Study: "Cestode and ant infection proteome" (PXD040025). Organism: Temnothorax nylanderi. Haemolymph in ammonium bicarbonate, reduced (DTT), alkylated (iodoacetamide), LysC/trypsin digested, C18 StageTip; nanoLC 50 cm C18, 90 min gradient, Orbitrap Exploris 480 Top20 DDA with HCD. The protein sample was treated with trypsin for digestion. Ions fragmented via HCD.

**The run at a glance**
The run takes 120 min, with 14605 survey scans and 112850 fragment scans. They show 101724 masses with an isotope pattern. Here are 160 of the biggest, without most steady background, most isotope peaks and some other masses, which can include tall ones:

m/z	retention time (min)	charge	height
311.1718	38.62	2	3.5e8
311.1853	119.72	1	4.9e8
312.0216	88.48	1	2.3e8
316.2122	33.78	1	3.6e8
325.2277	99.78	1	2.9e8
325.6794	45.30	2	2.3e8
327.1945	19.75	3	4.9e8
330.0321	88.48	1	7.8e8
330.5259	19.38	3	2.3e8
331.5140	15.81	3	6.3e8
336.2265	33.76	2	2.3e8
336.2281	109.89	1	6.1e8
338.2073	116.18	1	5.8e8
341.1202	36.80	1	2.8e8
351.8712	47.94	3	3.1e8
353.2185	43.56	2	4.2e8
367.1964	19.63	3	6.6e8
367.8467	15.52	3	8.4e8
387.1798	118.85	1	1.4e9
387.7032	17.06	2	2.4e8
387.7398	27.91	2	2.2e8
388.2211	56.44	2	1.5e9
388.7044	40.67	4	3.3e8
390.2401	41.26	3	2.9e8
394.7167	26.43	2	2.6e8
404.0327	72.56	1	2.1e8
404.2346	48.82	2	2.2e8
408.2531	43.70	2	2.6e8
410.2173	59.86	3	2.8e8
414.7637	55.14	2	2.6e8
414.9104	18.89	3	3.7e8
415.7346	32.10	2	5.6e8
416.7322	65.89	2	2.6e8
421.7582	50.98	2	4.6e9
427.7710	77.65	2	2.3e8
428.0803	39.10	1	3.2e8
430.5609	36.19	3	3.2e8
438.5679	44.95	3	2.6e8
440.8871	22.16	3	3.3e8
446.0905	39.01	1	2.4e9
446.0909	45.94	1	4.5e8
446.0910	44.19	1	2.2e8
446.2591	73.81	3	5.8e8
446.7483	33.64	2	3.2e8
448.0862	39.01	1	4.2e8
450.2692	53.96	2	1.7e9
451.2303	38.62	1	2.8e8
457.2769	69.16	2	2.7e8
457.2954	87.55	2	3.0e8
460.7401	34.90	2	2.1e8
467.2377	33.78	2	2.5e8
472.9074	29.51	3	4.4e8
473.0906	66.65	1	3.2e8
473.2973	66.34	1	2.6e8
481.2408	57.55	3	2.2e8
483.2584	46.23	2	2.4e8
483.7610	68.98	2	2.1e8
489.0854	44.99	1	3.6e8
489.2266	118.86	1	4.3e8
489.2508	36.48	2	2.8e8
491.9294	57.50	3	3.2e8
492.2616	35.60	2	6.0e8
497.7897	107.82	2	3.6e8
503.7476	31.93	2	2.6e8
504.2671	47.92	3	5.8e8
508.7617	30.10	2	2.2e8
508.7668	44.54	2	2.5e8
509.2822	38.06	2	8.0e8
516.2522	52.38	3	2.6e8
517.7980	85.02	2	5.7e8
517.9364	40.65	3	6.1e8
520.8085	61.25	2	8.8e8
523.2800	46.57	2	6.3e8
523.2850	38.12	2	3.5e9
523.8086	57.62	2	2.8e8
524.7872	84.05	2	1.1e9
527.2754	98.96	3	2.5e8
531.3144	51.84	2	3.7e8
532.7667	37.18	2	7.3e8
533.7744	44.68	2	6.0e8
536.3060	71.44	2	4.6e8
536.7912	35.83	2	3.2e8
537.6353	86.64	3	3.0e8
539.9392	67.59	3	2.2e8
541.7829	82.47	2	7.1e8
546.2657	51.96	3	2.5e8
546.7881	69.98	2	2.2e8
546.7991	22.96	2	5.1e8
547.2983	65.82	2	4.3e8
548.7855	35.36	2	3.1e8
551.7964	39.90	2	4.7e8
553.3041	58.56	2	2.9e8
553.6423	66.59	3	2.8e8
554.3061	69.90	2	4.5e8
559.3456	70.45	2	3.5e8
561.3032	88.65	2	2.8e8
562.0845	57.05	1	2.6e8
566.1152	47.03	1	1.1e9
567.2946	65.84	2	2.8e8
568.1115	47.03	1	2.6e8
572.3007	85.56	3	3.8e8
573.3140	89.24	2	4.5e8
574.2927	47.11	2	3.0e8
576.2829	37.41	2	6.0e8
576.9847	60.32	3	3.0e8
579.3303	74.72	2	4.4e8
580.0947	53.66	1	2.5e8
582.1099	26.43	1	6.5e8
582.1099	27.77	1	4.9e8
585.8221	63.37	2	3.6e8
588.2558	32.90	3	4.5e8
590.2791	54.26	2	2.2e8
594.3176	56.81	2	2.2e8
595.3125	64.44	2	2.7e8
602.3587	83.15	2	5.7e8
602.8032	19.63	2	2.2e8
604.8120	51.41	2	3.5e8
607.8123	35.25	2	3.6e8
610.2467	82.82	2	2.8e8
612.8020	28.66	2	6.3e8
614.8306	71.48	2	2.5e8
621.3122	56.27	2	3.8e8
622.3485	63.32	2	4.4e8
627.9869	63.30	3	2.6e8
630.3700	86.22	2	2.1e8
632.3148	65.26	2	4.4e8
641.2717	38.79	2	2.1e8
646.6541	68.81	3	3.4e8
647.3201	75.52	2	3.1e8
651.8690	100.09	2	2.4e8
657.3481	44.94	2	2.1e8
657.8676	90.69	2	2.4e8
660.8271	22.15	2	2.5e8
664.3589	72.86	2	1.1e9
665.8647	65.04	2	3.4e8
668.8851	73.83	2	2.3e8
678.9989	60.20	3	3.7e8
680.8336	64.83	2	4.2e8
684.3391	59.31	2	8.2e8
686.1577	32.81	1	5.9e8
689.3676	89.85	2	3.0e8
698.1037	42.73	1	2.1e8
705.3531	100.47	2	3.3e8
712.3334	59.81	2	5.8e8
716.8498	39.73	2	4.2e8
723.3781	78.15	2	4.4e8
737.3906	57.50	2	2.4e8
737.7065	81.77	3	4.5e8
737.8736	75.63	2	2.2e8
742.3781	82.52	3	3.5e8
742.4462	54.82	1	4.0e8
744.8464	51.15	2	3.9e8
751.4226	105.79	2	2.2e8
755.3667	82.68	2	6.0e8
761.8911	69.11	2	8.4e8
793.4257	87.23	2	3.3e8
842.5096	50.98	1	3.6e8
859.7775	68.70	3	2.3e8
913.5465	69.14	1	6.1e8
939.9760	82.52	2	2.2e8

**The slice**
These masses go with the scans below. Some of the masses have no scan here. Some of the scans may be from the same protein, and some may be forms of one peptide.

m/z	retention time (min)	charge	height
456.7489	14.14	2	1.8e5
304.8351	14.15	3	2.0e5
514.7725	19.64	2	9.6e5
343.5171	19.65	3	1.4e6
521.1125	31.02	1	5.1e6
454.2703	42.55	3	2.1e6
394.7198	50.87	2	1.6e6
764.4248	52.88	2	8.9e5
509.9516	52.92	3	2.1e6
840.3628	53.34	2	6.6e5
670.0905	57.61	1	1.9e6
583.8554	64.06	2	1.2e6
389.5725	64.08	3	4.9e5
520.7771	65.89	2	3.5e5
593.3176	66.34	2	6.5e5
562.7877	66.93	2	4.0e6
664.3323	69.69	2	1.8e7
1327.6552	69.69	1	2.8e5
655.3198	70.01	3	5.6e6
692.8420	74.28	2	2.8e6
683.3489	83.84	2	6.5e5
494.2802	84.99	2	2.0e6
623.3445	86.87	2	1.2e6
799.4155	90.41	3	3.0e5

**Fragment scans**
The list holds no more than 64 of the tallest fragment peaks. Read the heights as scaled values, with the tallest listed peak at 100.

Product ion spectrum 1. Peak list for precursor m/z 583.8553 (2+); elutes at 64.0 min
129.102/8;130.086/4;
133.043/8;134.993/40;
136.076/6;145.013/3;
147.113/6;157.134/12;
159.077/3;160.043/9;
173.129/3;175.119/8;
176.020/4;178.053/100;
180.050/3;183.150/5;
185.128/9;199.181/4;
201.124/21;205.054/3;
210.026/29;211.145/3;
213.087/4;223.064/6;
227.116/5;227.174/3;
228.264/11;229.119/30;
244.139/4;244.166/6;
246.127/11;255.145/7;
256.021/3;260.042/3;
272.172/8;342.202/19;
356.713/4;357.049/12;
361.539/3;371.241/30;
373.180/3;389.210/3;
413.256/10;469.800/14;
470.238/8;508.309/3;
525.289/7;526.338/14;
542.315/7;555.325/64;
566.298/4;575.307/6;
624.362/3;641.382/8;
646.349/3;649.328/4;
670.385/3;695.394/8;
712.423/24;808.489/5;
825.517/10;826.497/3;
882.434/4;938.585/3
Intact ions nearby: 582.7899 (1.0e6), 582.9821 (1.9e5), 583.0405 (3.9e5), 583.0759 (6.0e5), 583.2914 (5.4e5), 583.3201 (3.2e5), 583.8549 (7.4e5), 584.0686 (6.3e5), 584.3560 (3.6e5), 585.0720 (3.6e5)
Fragment assignments:
mz,ion
175.119,y1
272.172,y2
542.315,y5
641.382,y6
712.423,y7
356.713,y7 2+
825.517,y8
413.256,y8 2+
938.585,y9
469.800,y9 2+
526.338,y10 2+
229.119,b2
342.202,b3
255.145,y2-NH3
525.289,y5-NH3
624.362,y6-NH3
695.394,y7-NH3
808.489,y8-NH3
508.309,b5-H2O
201.124,a2
Candidate sequences:
1) DILIAVGGRPR: 0.99

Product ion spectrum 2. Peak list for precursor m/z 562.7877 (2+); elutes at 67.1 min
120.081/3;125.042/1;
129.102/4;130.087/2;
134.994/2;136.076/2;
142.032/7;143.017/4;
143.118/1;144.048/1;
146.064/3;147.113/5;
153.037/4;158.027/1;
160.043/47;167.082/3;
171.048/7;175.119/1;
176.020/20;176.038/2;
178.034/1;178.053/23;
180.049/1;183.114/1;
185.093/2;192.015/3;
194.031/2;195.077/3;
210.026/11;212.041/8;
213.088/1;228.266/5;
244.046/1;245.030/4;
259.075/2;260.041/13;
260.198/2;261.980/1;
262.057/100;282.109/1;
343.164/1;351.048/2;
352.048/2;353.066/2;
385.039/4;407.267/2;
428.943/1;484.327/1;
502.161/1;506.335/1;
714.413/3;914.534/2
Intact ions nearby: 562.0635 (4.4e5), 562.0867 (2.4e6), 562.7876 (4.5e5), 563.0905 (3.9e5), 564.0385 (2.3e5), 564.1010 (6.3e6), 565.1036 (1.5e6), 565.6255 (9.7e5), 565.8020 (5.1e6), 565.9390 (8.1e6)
Fragment assignments:
mz,ion
147.113,y1
260.198,y2
407.267,y3
506.335,y4
129.102,y1-H2O
130.087,y1-NH3
213.088,b2-CH4SO
259.075,b2-H2O
502.161,b4-H2O
120.081,imm. F
Candidate sequences:
1) EM(+15.99)QDVVFLK: 0.90

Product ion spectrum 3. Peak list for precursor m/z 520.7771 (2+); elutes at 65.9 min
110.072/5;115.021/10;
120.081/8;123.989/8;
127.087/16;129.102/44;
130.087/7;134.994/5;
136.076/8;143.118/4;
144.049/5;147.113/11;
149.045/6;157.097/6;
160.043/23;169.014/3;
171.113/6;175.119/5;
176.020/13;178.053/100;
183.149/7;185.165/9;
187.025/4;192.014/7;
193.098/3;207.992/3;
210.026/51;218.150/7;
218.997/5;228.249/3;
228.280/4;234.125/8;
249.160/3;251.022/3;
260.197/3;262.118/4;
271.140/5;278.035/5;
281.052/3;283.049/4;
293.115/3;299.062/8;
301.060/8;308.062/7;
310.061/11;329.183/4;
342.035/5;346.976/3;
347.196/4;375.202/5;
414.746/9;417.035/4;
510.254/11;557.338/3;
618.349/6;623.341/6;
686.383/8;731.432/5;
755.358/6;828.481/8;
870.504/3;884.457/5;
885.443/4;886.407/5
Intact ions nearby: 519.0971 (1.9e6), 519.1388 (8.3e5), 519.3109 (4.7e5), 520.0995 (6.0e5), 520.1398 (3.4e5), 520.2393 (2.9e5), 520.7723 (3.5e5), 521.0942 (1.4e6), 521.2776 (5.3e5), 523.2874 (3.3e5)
Fragment assignments:
mz,ion
147.113,y1
218.150,y2
347.196,y3
510.254,y4
623.341,y5
884.457,y7
157.097,b2
271.140,b3
130.087,y1-NH3
329.183,y3-H2O
129.102,a2
375.202,int NFI
120.081,imm. F
136.076,imm. Y
Candidate sequences:
1) GVNFIYEAK: 0.99

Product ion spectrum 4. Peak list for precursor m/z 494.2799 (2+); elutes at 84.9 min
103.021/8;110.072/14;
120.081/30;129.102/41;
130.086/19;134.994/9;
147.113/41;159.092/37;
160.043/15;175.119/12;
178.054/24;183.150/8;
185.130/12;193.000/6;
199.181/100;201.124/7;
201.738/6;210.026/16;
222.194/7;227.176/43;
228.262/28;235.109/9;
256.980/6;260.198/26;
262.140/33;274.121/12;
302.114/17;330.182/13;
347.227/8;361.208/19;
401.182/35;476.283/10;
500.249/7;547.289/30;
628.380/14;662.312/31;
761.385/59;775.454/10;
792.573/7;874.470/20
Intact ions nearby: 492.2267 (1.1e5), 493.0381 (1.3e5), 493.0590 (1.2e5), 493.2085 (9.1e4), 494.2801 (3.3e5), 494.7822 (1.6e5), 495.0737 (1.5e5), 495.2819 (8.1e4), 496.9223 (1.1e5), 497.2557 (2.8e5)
Fragment assignments:
mz,ion
147.113,y1
262.140,y2
361.208,y3
547.289,y4
662.312,y5
761.385,y6
874.470,y7
227.176,b2
129.102,y1-H2O
130.086,y1-NH3
199.181,a2
274.121,int DW-CO
302.114,int DW
401.182,int VDW
500.249,int VDWV
159.092,imm. W
Candidate sequences:
1) LLVDWVDK: 0.99

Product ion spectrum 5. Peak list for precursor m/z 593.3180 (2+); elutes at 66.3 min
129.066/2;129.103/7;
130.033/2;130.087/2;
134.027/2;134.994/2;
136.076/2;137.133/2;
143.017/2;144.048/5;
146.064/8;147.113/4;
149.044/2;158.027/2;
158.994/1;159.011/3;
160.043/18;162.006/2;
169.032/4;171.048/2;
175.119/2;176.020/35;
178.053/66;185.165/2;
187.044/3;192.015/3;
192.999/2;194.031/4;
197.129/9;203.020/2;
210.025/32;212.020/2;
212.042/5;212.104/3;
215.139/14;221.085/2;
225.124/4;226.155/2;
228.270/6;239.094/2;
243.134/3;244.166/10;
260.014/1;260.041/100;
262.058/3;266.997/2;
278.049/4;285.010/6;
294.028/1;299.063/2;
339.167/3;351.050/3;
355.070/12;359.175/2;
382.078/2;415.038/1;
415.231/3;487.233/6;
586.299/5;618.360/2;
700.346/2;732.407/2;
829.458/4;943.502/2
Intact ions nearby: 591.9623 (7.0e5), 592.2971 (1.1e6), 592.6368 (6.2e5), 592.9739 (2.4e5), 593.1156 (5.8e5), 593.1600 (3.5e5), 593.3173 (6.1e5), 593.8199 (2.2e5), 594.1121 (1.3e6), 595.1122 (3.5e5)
Fragment assignments:
mz,ion
147.113,y1
244.166,y2
618.360,y5
732.407,y6
829.458,y7
415.231,y7 2+
943.502,y8
243.134,b2
129.103,y1-H2O
130.087,y1-NH3
226.155,y2-H2O
225.124,b2-H2O
339.167,b3-H2O
215.139,a2
Candidate sequences:
1) ELNPNFQVPK: 0.90

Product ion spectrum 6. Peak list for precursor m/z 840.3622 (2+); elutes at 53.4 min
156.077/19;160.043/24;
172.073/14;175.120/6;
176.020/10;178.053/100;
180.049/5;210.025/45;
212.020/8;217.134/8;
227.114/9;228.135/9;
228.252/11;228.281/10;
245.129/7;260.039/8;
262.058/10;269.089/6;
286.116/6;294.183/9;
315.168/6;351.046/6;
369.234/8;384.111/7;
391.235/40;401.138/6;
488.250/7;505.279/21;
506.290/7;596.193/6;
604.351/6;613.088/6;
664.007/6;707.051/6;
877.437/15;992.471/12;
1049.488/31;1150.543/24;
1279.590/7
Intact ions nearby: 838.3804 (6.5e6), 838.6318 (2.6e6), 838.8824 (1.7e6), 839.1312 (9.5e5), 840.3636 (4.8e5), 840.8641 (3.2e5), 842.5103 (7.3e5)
Fragment assignments:
mz,ion
294.183,y2
391.235,y3
505.279,y4
604.351,y5
877.437,y8
992.471,y9
1049.488,y10
1150.543,y11
1279.590,y12
172.073,b2
286.116,b3
401.138,b4
488.250,y4-NH3
269.089,b3-NH3
384.111,b4-NH3
Candidate sequences:
1) NGNDETGDGSEVNPFK: 0.99

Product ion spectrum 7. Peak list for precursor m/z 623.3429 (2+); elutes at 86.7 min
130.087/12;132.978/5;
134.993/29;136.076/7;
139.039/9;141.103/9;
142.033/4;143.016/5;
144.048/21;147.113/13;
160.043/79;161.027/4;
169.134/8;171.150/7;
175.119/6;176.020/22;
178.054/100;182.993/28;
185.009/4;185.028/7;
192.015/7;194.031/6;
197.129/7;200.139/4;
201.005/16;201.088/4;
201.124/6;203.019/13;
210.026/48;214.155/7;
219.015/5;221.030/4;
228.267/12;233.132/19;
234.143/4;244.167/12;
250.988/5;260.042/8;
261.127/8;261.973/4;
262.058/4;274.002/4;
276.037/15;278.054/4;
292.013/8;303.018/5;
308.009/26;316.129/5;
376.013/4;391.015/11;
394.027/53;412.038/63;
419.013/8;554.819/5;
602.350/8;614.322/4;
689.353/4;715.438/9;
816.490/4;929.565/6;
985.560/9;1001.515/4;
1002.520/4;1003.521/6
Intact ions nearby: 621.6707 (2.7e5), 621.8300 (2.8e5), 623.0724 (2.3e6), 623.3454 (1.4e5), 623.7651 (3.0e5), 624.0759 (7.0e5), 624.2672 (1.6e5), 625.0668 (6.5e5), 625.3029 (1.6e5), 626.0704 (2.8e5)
Fragment assignments:
mz,ion
147.113,y1
234.143,y2
985.560,y9
261.127,b2
130.087,y1-NH3
197.129,b2-CH4SO
233.132,a2
Candidate sequences:
1) M(+15.99)IGPLIEELSK: 0.90

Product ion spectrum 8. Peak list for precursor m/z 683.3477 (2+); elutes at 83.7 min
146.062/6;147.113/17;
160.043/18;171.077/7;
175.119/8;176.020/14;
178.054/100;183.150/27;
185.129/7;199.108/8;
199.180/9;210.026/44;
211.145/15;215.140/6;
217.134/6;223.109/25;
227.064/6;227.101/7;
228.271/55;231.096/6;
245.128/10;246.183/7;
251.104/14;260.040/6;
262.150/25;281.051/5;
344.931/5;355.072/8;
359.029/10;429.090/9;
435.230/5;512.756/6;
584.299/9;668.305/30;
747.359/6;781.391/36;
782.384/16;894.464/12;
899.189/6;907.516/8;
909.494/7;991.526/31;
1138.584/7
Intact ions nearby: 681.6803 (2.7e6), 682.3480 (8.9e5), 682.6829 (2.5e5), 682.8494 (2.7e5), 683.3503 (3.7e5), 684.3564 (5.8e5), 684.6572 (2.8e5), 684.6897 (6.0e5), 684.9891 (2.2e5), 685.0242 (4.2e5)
Fragment assignments:
mz,ion
175.119,y1
262.150,y2
668.305,y5
781.391,y6
894.464,y7
991.526,y8
1138.584,y9
227.101,b2
584.299,b5
245.128,y2-NH3
199.108,a2
Candidate sequences:
1) EPFPIIYQDSR via the M+1 peak: 0.99

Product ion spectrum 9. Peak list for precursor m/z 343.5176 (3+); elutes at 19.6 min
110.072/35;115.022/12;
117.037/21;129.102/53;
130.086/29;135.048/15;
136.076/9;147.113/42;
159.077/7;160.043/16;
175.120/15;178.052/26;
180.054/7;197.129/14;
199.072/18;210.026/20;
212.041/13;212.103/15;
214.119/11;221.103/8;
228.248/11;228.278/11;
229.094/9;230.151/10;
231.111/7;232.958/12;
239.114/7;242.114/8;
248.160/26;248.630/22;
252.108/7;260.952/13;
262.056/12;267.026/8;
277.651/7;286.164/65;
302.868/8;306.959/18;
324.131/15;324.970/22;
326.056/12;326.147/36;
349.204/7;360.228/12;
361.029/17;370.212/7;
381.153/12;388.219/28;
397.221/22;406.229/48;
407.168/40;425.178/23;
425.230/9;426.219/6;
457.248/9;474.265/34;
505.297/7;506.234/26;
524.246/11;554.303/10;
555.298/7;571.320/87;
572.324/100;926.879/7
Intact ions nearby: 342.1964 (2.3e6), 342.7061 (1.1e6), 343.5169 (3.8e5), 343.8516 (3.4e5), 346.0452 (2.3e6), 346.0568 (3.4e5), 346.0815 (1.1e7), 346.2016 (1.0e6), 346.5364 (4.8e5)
Fragment assignments:
mz,ion
147.113,y1
248.160,y2
349.204,y3
406.229,y4
505.297,y5
324.131,b3
425.178,b4
524.246,b5
129.102,y1-H2O
130.086,y1-NH3
230.151,y2-H2O
388.219,y4-H2O
407.168,b4-H2O
506.234,b5-H2O
159.077,a2
110.072,imm. H
Candidate sequences:
1) DAHTVVGTTK: 0.99

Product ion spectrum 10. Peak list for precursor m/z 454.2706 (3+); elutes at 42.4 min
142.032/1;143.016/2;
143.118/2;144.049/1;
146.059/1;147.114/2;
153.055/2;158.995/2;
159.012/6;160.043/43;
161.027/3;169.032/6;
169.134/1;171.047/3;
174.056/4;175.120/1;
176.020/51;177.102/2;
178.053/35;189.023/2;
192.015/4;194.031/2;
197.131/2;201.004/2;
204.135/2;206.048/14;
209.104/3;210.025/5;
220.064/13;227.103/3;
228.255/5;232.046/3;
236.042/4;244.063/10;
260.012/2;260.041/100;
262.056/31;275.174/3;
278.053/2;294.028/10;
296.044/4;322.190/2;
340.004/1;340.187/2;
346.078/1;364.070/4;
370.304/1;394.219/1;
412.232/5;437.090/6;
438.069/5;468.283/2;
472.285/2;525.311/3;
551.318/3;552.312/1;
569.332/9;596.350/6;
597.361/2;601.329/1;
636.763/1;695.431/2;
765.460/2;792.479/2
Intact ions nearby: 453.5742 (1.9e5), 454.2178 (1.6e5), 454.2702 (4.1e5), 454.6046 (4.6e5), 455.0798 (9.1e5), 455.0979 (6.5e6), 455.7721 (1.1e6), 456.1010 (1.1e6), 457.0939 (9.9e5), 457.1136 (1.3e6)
Fragment assignments:
mz,ion
147.114,y1
204.135,y2
275.174,y3
412.232,y4
525.311,y5
596.350,y6
695.431,y7
792.479,y8
468.283,b4
569.332,b5
765.460,b7
394.219,y4-H2O
551.318,b5-H2O
552.312,b5-NH3
Candidate sequences:
1) KPELTPVAIHAGK: 0.90

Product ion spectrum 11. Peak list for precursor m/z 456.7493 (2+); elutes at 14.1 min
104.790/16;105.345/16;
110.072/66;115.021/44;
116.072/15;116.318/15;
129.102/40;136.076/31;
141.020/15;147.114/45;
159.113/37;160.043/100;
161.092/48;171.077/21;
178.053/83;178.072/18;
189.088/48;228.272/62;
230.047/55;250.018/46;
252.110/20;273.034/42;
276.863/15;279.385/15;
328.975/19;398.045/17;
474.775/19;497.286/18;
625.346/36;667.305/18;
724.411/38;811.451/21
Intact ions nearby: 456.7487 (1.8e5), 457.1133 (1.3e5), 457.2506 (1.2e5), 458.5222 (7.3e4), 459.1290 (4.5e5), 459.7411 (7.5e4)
Fragment assignments:
mz,ion
147.114,y1
497.286,y4
625.346,y5
724.411,y6
811.451,y7
189.088,b2
129.102,y1-H2O
171.077,b2-H2O
161.092,a2
110.072,imm. H
Candidate sequences:
1) TSVQNHVK: 0.99

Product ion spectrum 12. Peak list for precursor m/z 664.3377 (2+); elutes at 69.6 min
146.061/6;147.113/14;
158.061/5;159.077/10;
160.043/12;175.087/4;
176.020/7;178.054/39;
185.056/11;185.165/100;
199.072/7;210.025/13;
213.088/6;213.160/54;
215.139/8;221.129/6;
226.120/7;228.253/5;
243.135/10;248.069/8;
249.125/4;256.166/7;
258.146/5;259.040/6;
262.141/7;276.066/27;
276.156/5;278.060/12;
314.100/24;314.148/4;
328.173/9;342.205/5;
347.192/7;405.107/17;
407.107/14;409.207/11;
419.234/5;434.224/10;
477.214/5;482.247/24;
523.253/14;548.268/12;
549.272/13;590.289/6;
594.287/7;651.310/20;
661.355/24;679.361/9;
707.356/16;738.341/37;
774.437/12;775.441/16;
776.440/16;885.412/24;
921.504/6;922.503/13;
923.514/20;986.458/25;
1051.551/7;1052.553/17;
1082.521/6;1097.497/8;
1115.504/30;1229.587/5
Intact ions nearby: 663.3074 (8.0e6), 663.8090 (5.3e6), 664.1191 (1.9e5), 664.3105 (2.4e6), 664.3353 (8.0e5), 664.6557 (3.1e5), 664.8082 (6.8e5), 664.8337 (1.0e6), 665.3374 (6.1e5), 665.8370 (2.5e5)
Fragment assignments:
mz,ion
147.113,y1
262.141,y2
409.207,y3
523.253,y4
594.287,y5
651.310,y6
738.341,y7
885.412,y8
986.458,y9
1115.504,y10
213.160,b2
342.205,b3
1097.497,y10-H2O
185.165,a2
Candidate sequences:
1) VLETFSGANFDK: 0.90
Probable co-eluting peptide: DC(+57.02)EFILNSAEK (2+), giving b2 276.066, y2 276.156, y3 347.192, b3 405.107, y4 434.224, y5 548.268, y6 661.355, y7 774.437, y8 921.504

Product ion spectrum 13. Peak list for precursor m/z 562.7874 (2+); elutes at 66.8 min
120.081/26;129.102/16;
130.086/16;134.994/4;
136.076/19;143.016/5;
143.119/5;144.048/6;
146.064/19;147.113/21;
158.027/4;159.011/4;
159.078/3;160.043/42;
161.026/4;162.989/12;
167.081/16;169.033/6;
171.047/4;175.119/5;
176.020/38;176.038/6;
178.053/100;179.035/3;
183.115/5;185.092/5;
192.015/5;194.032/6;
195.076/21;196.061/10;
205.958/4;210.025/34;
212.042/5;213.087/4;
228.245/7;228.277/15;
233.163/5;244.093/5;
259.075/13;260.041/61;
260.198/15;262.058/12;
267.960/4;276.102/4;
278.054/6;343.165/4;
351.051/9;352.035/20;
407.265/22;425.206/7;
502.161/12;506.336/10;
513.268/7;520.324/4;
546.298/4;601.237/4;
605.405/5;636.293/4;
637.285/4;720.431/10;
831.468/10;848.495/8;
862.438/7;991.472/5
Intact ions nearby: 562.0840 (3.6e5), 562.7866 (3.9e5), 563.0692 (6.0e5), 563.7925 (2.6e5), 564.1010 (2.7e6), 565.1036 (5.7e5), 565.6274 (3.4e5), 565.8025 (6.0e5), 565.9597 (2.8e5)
Same precursor as scan 2 and at about the same time. The peaks in common include that scan's y1, y2, y3 and y4.
Fragment assignments:
mz,ion
147.113,y1
260.198,y2
407.265,y3
506.336,y4
605.405,y5
720.431,y6
848.495,y7
129.102,y1-H2O
130.086,y1-NH3
831.468,y7-NH3
213.087,b2-CH4SO
259.075,b2-H2O
502.161,b4-H2O
343.165,int QDV
120.081,imm. F
Candidate sequences:
1) EM(+15.99)QDVVFLK: 0.99

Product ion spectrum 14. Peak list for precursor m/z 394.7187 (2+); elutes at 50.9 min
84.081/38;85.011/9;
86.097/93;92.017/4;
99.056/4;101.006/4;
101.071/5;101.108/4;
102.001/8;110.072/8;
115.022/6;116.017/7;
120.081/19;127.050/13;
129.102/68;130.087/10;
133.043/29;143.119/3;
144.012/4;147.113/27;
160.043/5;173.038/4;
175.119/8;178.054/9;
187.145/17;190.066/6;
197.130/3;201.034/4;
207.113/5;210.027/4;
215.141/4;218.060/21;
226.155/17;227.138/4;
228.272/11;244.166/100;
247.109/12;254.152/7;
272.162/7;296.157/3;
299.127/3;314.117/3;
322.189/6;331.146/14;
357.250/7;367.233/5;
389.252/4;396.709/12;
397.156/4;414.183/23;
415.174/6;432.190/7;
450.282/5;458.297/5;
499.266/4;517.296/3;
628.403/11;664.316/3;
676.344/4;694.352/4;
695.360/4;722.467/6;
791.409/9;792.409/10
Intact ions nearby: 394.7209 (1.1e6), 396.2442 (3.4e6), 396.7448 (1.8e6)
Fragment assignments:
mz,ion
147.113,y1
244.166,y2
357.250,y3
458.297,y4
628.403,y6
218.060,b2
331.146,b3
432.190,b4
129.102,y1-H2O
130.087,y1-NH3
226.155,y2-H2O
227.138,y2-NH3
414.183,b4-H2O
133.043,a1
190.066,a2
187.145,int LT-CO
197.130,int LT-H2O
215.141,int LT
254.152,int GLT-H2O
272.162,int GLT
84.081,imm. K-NH3
86.097,imm. L/I
101.108,imm. K
Candidate sequences:
1) C(+57.02)GLTIPK: 0.90

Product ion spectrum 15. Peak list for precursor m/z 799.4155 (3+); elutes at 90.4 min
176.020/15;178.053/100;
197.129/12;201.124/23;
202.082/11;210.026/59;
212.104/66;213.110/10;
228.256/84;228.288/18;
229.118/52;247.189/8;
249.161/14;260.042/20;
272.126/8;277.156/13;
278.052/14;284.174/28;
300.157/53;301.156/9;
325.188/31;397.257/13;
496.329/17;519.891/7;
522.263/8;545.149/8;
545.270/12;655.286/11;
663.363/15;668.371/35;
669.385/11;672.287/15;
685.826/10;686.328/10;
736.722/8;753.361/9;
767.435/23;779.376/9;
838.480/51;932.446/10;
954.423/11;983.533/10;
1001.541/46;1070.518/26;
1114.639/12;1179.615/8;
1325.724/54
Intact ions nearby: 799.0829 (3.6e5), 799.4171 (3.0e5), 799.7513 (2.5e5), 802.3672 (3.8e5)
Fragment assignments:
mz,ion
284.174,y2
397.257,y3
496.329,y4
668.371,y6
767.435,y7
838.480,y8
1001.541,y9
1114.639,y10
1325.724,y12
663.363,y12 2+
229.118,b2
300.157,b3
1070.518,b10
983.533,y9-H2O
954.423,b9-NH3
201.124,a2
197.129,int VP
202.082,int SN
212.104,int PN
249.161,int IY-CO
272.126,int VGD
277.156,int IY
325.188,int PNI
Candidate sequences:
1) IDAVNEQSNVPNIYAVGDVLHK via the M+1 peak: 0.98

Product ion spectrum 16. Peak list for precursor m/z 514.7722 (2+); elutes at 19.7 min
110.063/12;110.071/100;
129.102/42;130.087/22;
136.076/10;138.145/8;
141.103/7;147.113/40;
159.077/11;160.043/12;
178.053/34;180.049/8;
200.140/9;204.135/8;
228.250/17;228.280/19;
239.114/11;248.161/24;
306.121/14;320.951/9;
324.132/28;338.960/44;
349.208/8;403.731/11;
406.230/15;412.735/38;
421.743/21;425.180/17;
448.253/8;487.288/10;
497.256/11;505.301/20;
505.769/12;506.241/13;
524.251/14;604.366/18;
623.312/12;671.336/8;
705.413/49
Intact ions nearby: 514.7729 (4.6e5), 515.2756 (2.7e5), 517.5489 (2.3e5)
Same neutral mass as scan 9, in a different charge state and at about the same time. Recurring here: scan 9's b3, b4, b5, y1, y2, y3, y4 and y5.
Fragment assignments:
mz,ion
147.113,y1
248.161,y2
349.208,y3
406.230,y4
505.301,y5
604.366,y6
705.413,y7
421.743,y8 2+
324.132,b3
425.180,b4
524.251,b5
623.312,b6
129.102,y1-H2O
130.087,y1-NH3
487.288,y5-H2O
412.735,y8-H2O 2+
448.253,y9-H2O 2+
306.121,b3-H2O
506.241,b5-H2O
159.077,a2
505.769,prec-H2O 2+
239.114,int HT
110.071,imm. H
Candidate sequences:
1) DAHTVVGTTK: 0.99

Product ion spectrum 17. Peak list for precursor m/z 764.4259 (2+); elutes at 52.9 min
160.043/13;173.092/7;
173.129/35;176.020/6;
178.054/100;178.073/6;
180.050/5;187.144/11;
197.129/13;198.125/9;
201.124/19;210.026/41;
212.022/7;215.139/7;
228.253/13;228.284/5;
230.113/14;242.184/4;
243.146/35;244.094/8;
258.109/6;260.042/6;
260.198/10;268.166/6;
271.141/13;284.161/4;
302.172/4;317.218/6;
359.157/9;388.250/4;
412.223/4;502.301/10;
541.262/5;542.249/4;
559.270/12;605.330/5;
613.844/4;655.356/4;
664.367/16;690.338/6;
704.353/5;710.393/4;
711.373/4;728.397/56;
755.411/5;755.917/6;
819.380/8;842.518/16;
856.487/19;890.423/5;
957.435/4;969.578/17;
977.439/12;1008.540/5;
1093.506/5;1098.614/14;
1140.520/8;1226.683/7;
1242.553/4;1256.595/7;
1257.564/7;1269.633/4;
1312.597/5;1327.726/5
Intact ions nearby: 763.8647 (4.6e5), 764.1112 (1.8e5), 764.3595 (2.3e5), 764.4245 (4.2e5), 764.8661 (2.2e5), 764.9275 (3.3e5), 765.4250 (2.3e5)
Fragment assignments:
mz,ion
260.198,y2
317.218,y3
502.301,y5
728.397,y7
856.487,y8
969.578,y9
1098.614,y10
1226.683,y11
613.844,y11 2+
1327.726,y12
664.367,y12 2+
201.124,b2
302.172,b3
559.270,b5
710.393,y7-H2O
711.373,y7-NH3
605.330,y11-NH3 2+
655.356,y12-H2O 2+
284.161,b3-H2O
412.223,b4-H2O
541.262,b5-H2O
542.249,b5-NH3
1008.540,b9-H2O
173.129,a2
755.411,prec-H2O 2+
755.917,prec-NH3 2+
359.157,int TQE
Candidate sequences:
1) SLTQELKPENAGLK: 0.99

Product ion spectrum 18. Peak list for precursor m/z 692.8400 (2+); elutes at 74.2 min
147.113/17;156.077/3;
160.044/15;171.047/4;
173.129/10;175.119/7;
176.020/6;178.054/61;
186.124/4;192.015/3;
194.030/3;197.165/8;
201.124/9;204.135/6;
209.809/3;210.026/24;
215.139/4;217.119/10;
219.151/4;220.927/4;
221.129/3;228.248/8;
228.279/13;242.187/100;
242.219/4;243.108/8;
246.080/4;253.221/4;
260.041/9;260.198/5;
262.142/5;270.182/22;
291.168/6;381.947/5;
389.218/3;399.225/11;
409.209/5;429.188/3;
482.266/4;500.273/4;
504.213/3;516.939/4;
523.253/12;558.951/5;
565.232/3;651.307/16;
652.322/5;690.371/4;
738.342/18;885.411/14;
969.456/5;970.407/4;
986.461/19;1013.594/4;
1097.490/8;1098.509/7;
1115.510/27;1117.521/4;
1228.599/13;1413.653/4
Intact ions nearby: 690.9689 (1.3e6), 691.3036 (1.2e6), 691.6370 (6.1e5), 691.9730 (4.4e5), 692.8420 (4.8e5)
Compared with scan 12, the neutral mass is about 57.00 Da heavier. The peaks in common include that scan's y2, y3, y4, y6, y7, y8, y9 and y10.
Fragment assignments:
mz,ion
147.113,y1
262.142,y2
409.209,y3
523.253,y4
651.307,y6
738.342,y7
885.411,y8
986.461,y9
1115.510,y10
1228.599,y11
270.182,b2
399.225,b3
500.273,b4
1097.490,y10-H2O
482.266,b4-H2O
242.187,a2
243.108,int GAN
Candidate sequences:
1) (+57.02)-VLETFSGANFDK: 0.85

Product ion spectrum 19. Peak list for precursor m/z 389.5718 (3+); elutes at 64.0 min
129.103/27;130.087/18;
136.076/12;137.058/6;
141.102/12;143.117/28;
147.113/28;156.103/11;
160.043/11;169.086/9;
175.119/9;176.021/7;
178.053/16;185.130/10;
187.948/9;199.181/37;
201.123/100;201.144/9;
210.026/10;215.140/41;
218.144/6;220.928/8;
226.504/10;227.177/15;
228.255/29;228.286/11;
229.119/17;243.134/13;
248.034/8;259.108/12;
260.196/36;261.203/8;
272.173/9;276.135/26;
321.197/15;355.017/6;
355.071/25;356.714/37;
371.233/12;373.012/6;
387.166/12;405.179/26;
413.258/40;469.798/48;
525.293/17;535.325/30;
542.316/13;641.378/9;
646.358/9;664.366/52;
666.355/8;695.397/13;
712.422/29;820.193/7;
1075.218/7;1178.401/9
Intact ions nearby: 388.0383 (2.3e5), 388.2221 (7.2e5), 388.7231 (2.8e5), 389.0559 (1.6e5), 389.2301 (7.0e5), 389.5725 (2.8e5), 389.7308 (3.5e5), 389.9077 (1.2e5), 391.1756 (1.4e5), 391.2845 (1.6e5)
Same neutral mass as scan 1, at another charge and at about the same time. The peaks in common include that scan's y1, y2, y5, y6, y7, y7 2+, y8 2+ and y9 2+.
Fragment assignments:
mz,ion
175.119,y1
272.173,y2
542.316,y5
641.378,y6
321.197,y6 2+
712.422,y7
356.714,y7 2+
413.258,y8 2+
469.798,y9 2+
229.119,b2
525.293,y5-NH3
695.397,y7-NH3
201.123,a2
Candidate sequences:
1) DILIAVGGRPR: 0.99

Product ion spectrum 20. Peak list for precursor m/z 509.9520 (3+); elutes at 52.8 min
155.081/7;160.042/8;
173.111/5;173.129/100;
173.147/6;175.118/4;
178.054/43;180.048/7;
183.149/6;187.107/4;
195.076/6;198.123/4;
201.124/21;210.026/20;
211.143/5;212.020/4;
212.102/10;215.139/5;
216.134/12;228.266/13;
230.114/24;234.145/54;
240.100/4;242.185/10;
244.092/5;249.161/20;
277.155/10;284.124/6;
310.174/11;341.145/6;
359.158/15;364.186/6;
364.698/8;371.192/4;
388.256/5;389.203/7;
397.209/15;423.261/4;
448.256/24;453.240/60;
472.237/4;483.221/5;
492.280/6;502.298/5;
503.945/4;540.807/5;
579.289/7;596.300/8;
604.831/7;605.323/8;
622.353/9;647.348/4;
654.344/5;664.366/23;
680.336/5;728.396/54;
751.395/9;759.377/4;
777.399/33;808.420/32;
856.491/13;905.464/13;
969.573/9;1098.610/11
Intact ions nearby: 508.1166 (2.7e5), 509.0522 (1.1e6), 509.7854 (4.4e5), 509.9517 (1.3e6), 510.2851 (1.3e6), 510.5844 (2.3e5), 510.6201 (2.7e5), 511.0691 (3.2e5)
The same neutral mass as scan 17, in a different charge state and at about the same time. Recurring here: scan 17's b2, y5, y7, y8, y9, y10 and y12 2+.
Fragment assignments:
mz,ion
388.256,y4
502.298,y5
728.396,y7
364.698,y7 2+
856.491,y8
969.573,y9
1098.610,y10
664.366,y12 2+
201.124,b2
242.185,y2-H2O
540.807,y10-H2O 2+
604.831,y11-H2O 2+
605.323,y11-NH3 2+
654.344,b6-H2O
173.129,a2
503.945,prec-H2O 3+
341.145,int PEN
359.158,int TQE
371.192,int QEL
472.237,int LTQE
Candidate sequences:
1) SLTQELKPENAGLK: 0.99
Probable co-eluting peptide: LPGEGAALYK (2+), giving b2 211.143, y2 310.174, b4 397.209, y3 423.261, b7 596.300, y6 622.353, y7 751.395, y8 808.420

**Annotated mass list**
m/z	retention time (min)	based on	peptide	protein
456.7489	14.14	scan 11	TSVQNHVK	thioredoxin-disulfide reductase (NADPH) (A0A6J1PE95)
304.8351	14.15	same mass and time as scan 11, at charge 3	TSVQNHVK	thioredoxin-disulfide reductase (NADPH) (A0A6J1PE95)
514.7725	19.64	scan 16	DAHTVVGTTK	thioredoxin-disulfide reductase (NADPH) (A0A6J1PE95)
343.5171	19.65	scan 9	DAHTVVGTTK	thioredoxin-disulfide reductase (NADPH) (A0A6J1PE95)
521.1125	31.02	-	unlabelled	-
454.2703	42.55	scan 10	KPELTPVAIHAGK	thioredoxin-disulfide reductase (NADPH) (A0A6J1PE95)
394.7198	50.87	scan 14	C(+57.02)GLTIPK	thioredoxin-disulfide reductase (NADPH) (A0A6J1PE95)
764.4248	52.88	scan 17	SLTQELKPENAGLK	thioredoxin-disulfide reductase (NADPH) (A0A6J1PE95)
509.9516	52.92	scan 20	SLTQELKPENAGLK	thioredoxin-disulfide reductase (NADPH) (A0A6J1PE95)
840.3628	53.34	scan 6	NGNDETGDGSEVNPFK	Asparagine--tRNA ligase, cytoplasmic (A0A6J1QK28)
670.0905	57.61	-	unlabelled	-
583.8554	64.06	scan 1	DILIAVGGRPR	thioredoxin-disulfide reductase (NADPH) (A0A6J1PE95)
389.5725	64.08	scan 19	DILIAVGGRPR	thioredoxin-disulfide reductase (NADPH) (A0A6J1PE95)
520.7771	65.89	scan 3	GVNFIYEAK	thioredoxin-disulfide reductase (NADPH) (A0A6J1PE95)
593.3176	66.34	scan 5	ELNPNFQVPK	Asparagine--tRNA ligase, cytoplasmic (A0A6J1QK28)
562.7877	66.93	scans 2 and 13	EM(+15.99)QDVVFLK	Thioredoxin-2 (A0A6J1PPR2)
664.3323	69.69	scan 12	VLETFSGANFDK	Thioredoxin-2 (A0A6J1PPR2)
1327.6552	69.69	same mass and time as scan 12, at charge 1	VLETFSGANFDK	Thioredoxin-2 (A0A6J1PPR2)
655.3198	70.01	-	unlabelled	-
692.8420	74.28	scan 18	(+57.02)-VLETFSGANFDK	Thioredoxin-2 (A0A6J1PPR2)
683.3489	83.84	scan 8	EPFPIIYQDSR via the M+1 peak	Asparagine--tRNA ligase, cytoplasmic (A0A6J1QK28)
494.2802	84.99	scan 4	LLVDWVDK	thioredoxin-disulfide reductase (NADPH) (A0A6J1PE95)
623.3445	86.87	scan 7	M(+15.99)IGPLIEELSK	Thioredoxin-2 (A0A6J1PPR2)
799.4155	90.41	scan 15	IDAVNEQSNVPNIYAVGDVLHK via the M+1 peak	thioredoxin-disulfide reductase (NADPH) (A0A6J1PE95)

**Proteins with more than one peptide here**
- Scans 1, 3, 4, 9, 10, 11, 14, 15, 16, 17, 19 and 20: 9 peptides of thioredoxin-disulfide reductase (NADPH) (LOC112451976, A0A6J1PE95, Temnothorax curvispinosus). These scans cover residues 179-186, 212-221, 232-242, 320-328, 340-347, 367-380, 388-422 and 529-535 of its 570 residues.
- Scans 2, 7, 12, 13 and 18: 3 peptides of Thioredoxin-2 (LOC112454510, A0A6J1PPR2, Temnothorax curvispinosus). These scans cover residues 1-20 and 49-60 of its 69 residues.
- Scans 5, 6 and 8: 3 peptides of Asparagine--tRNA ligase, cytoplasmic (LOC112461279, A0A6J1QK28, Temnothorax curvispinosus). These scans cover residues 16-31, 43-53 and 380-389 of its 552 residues.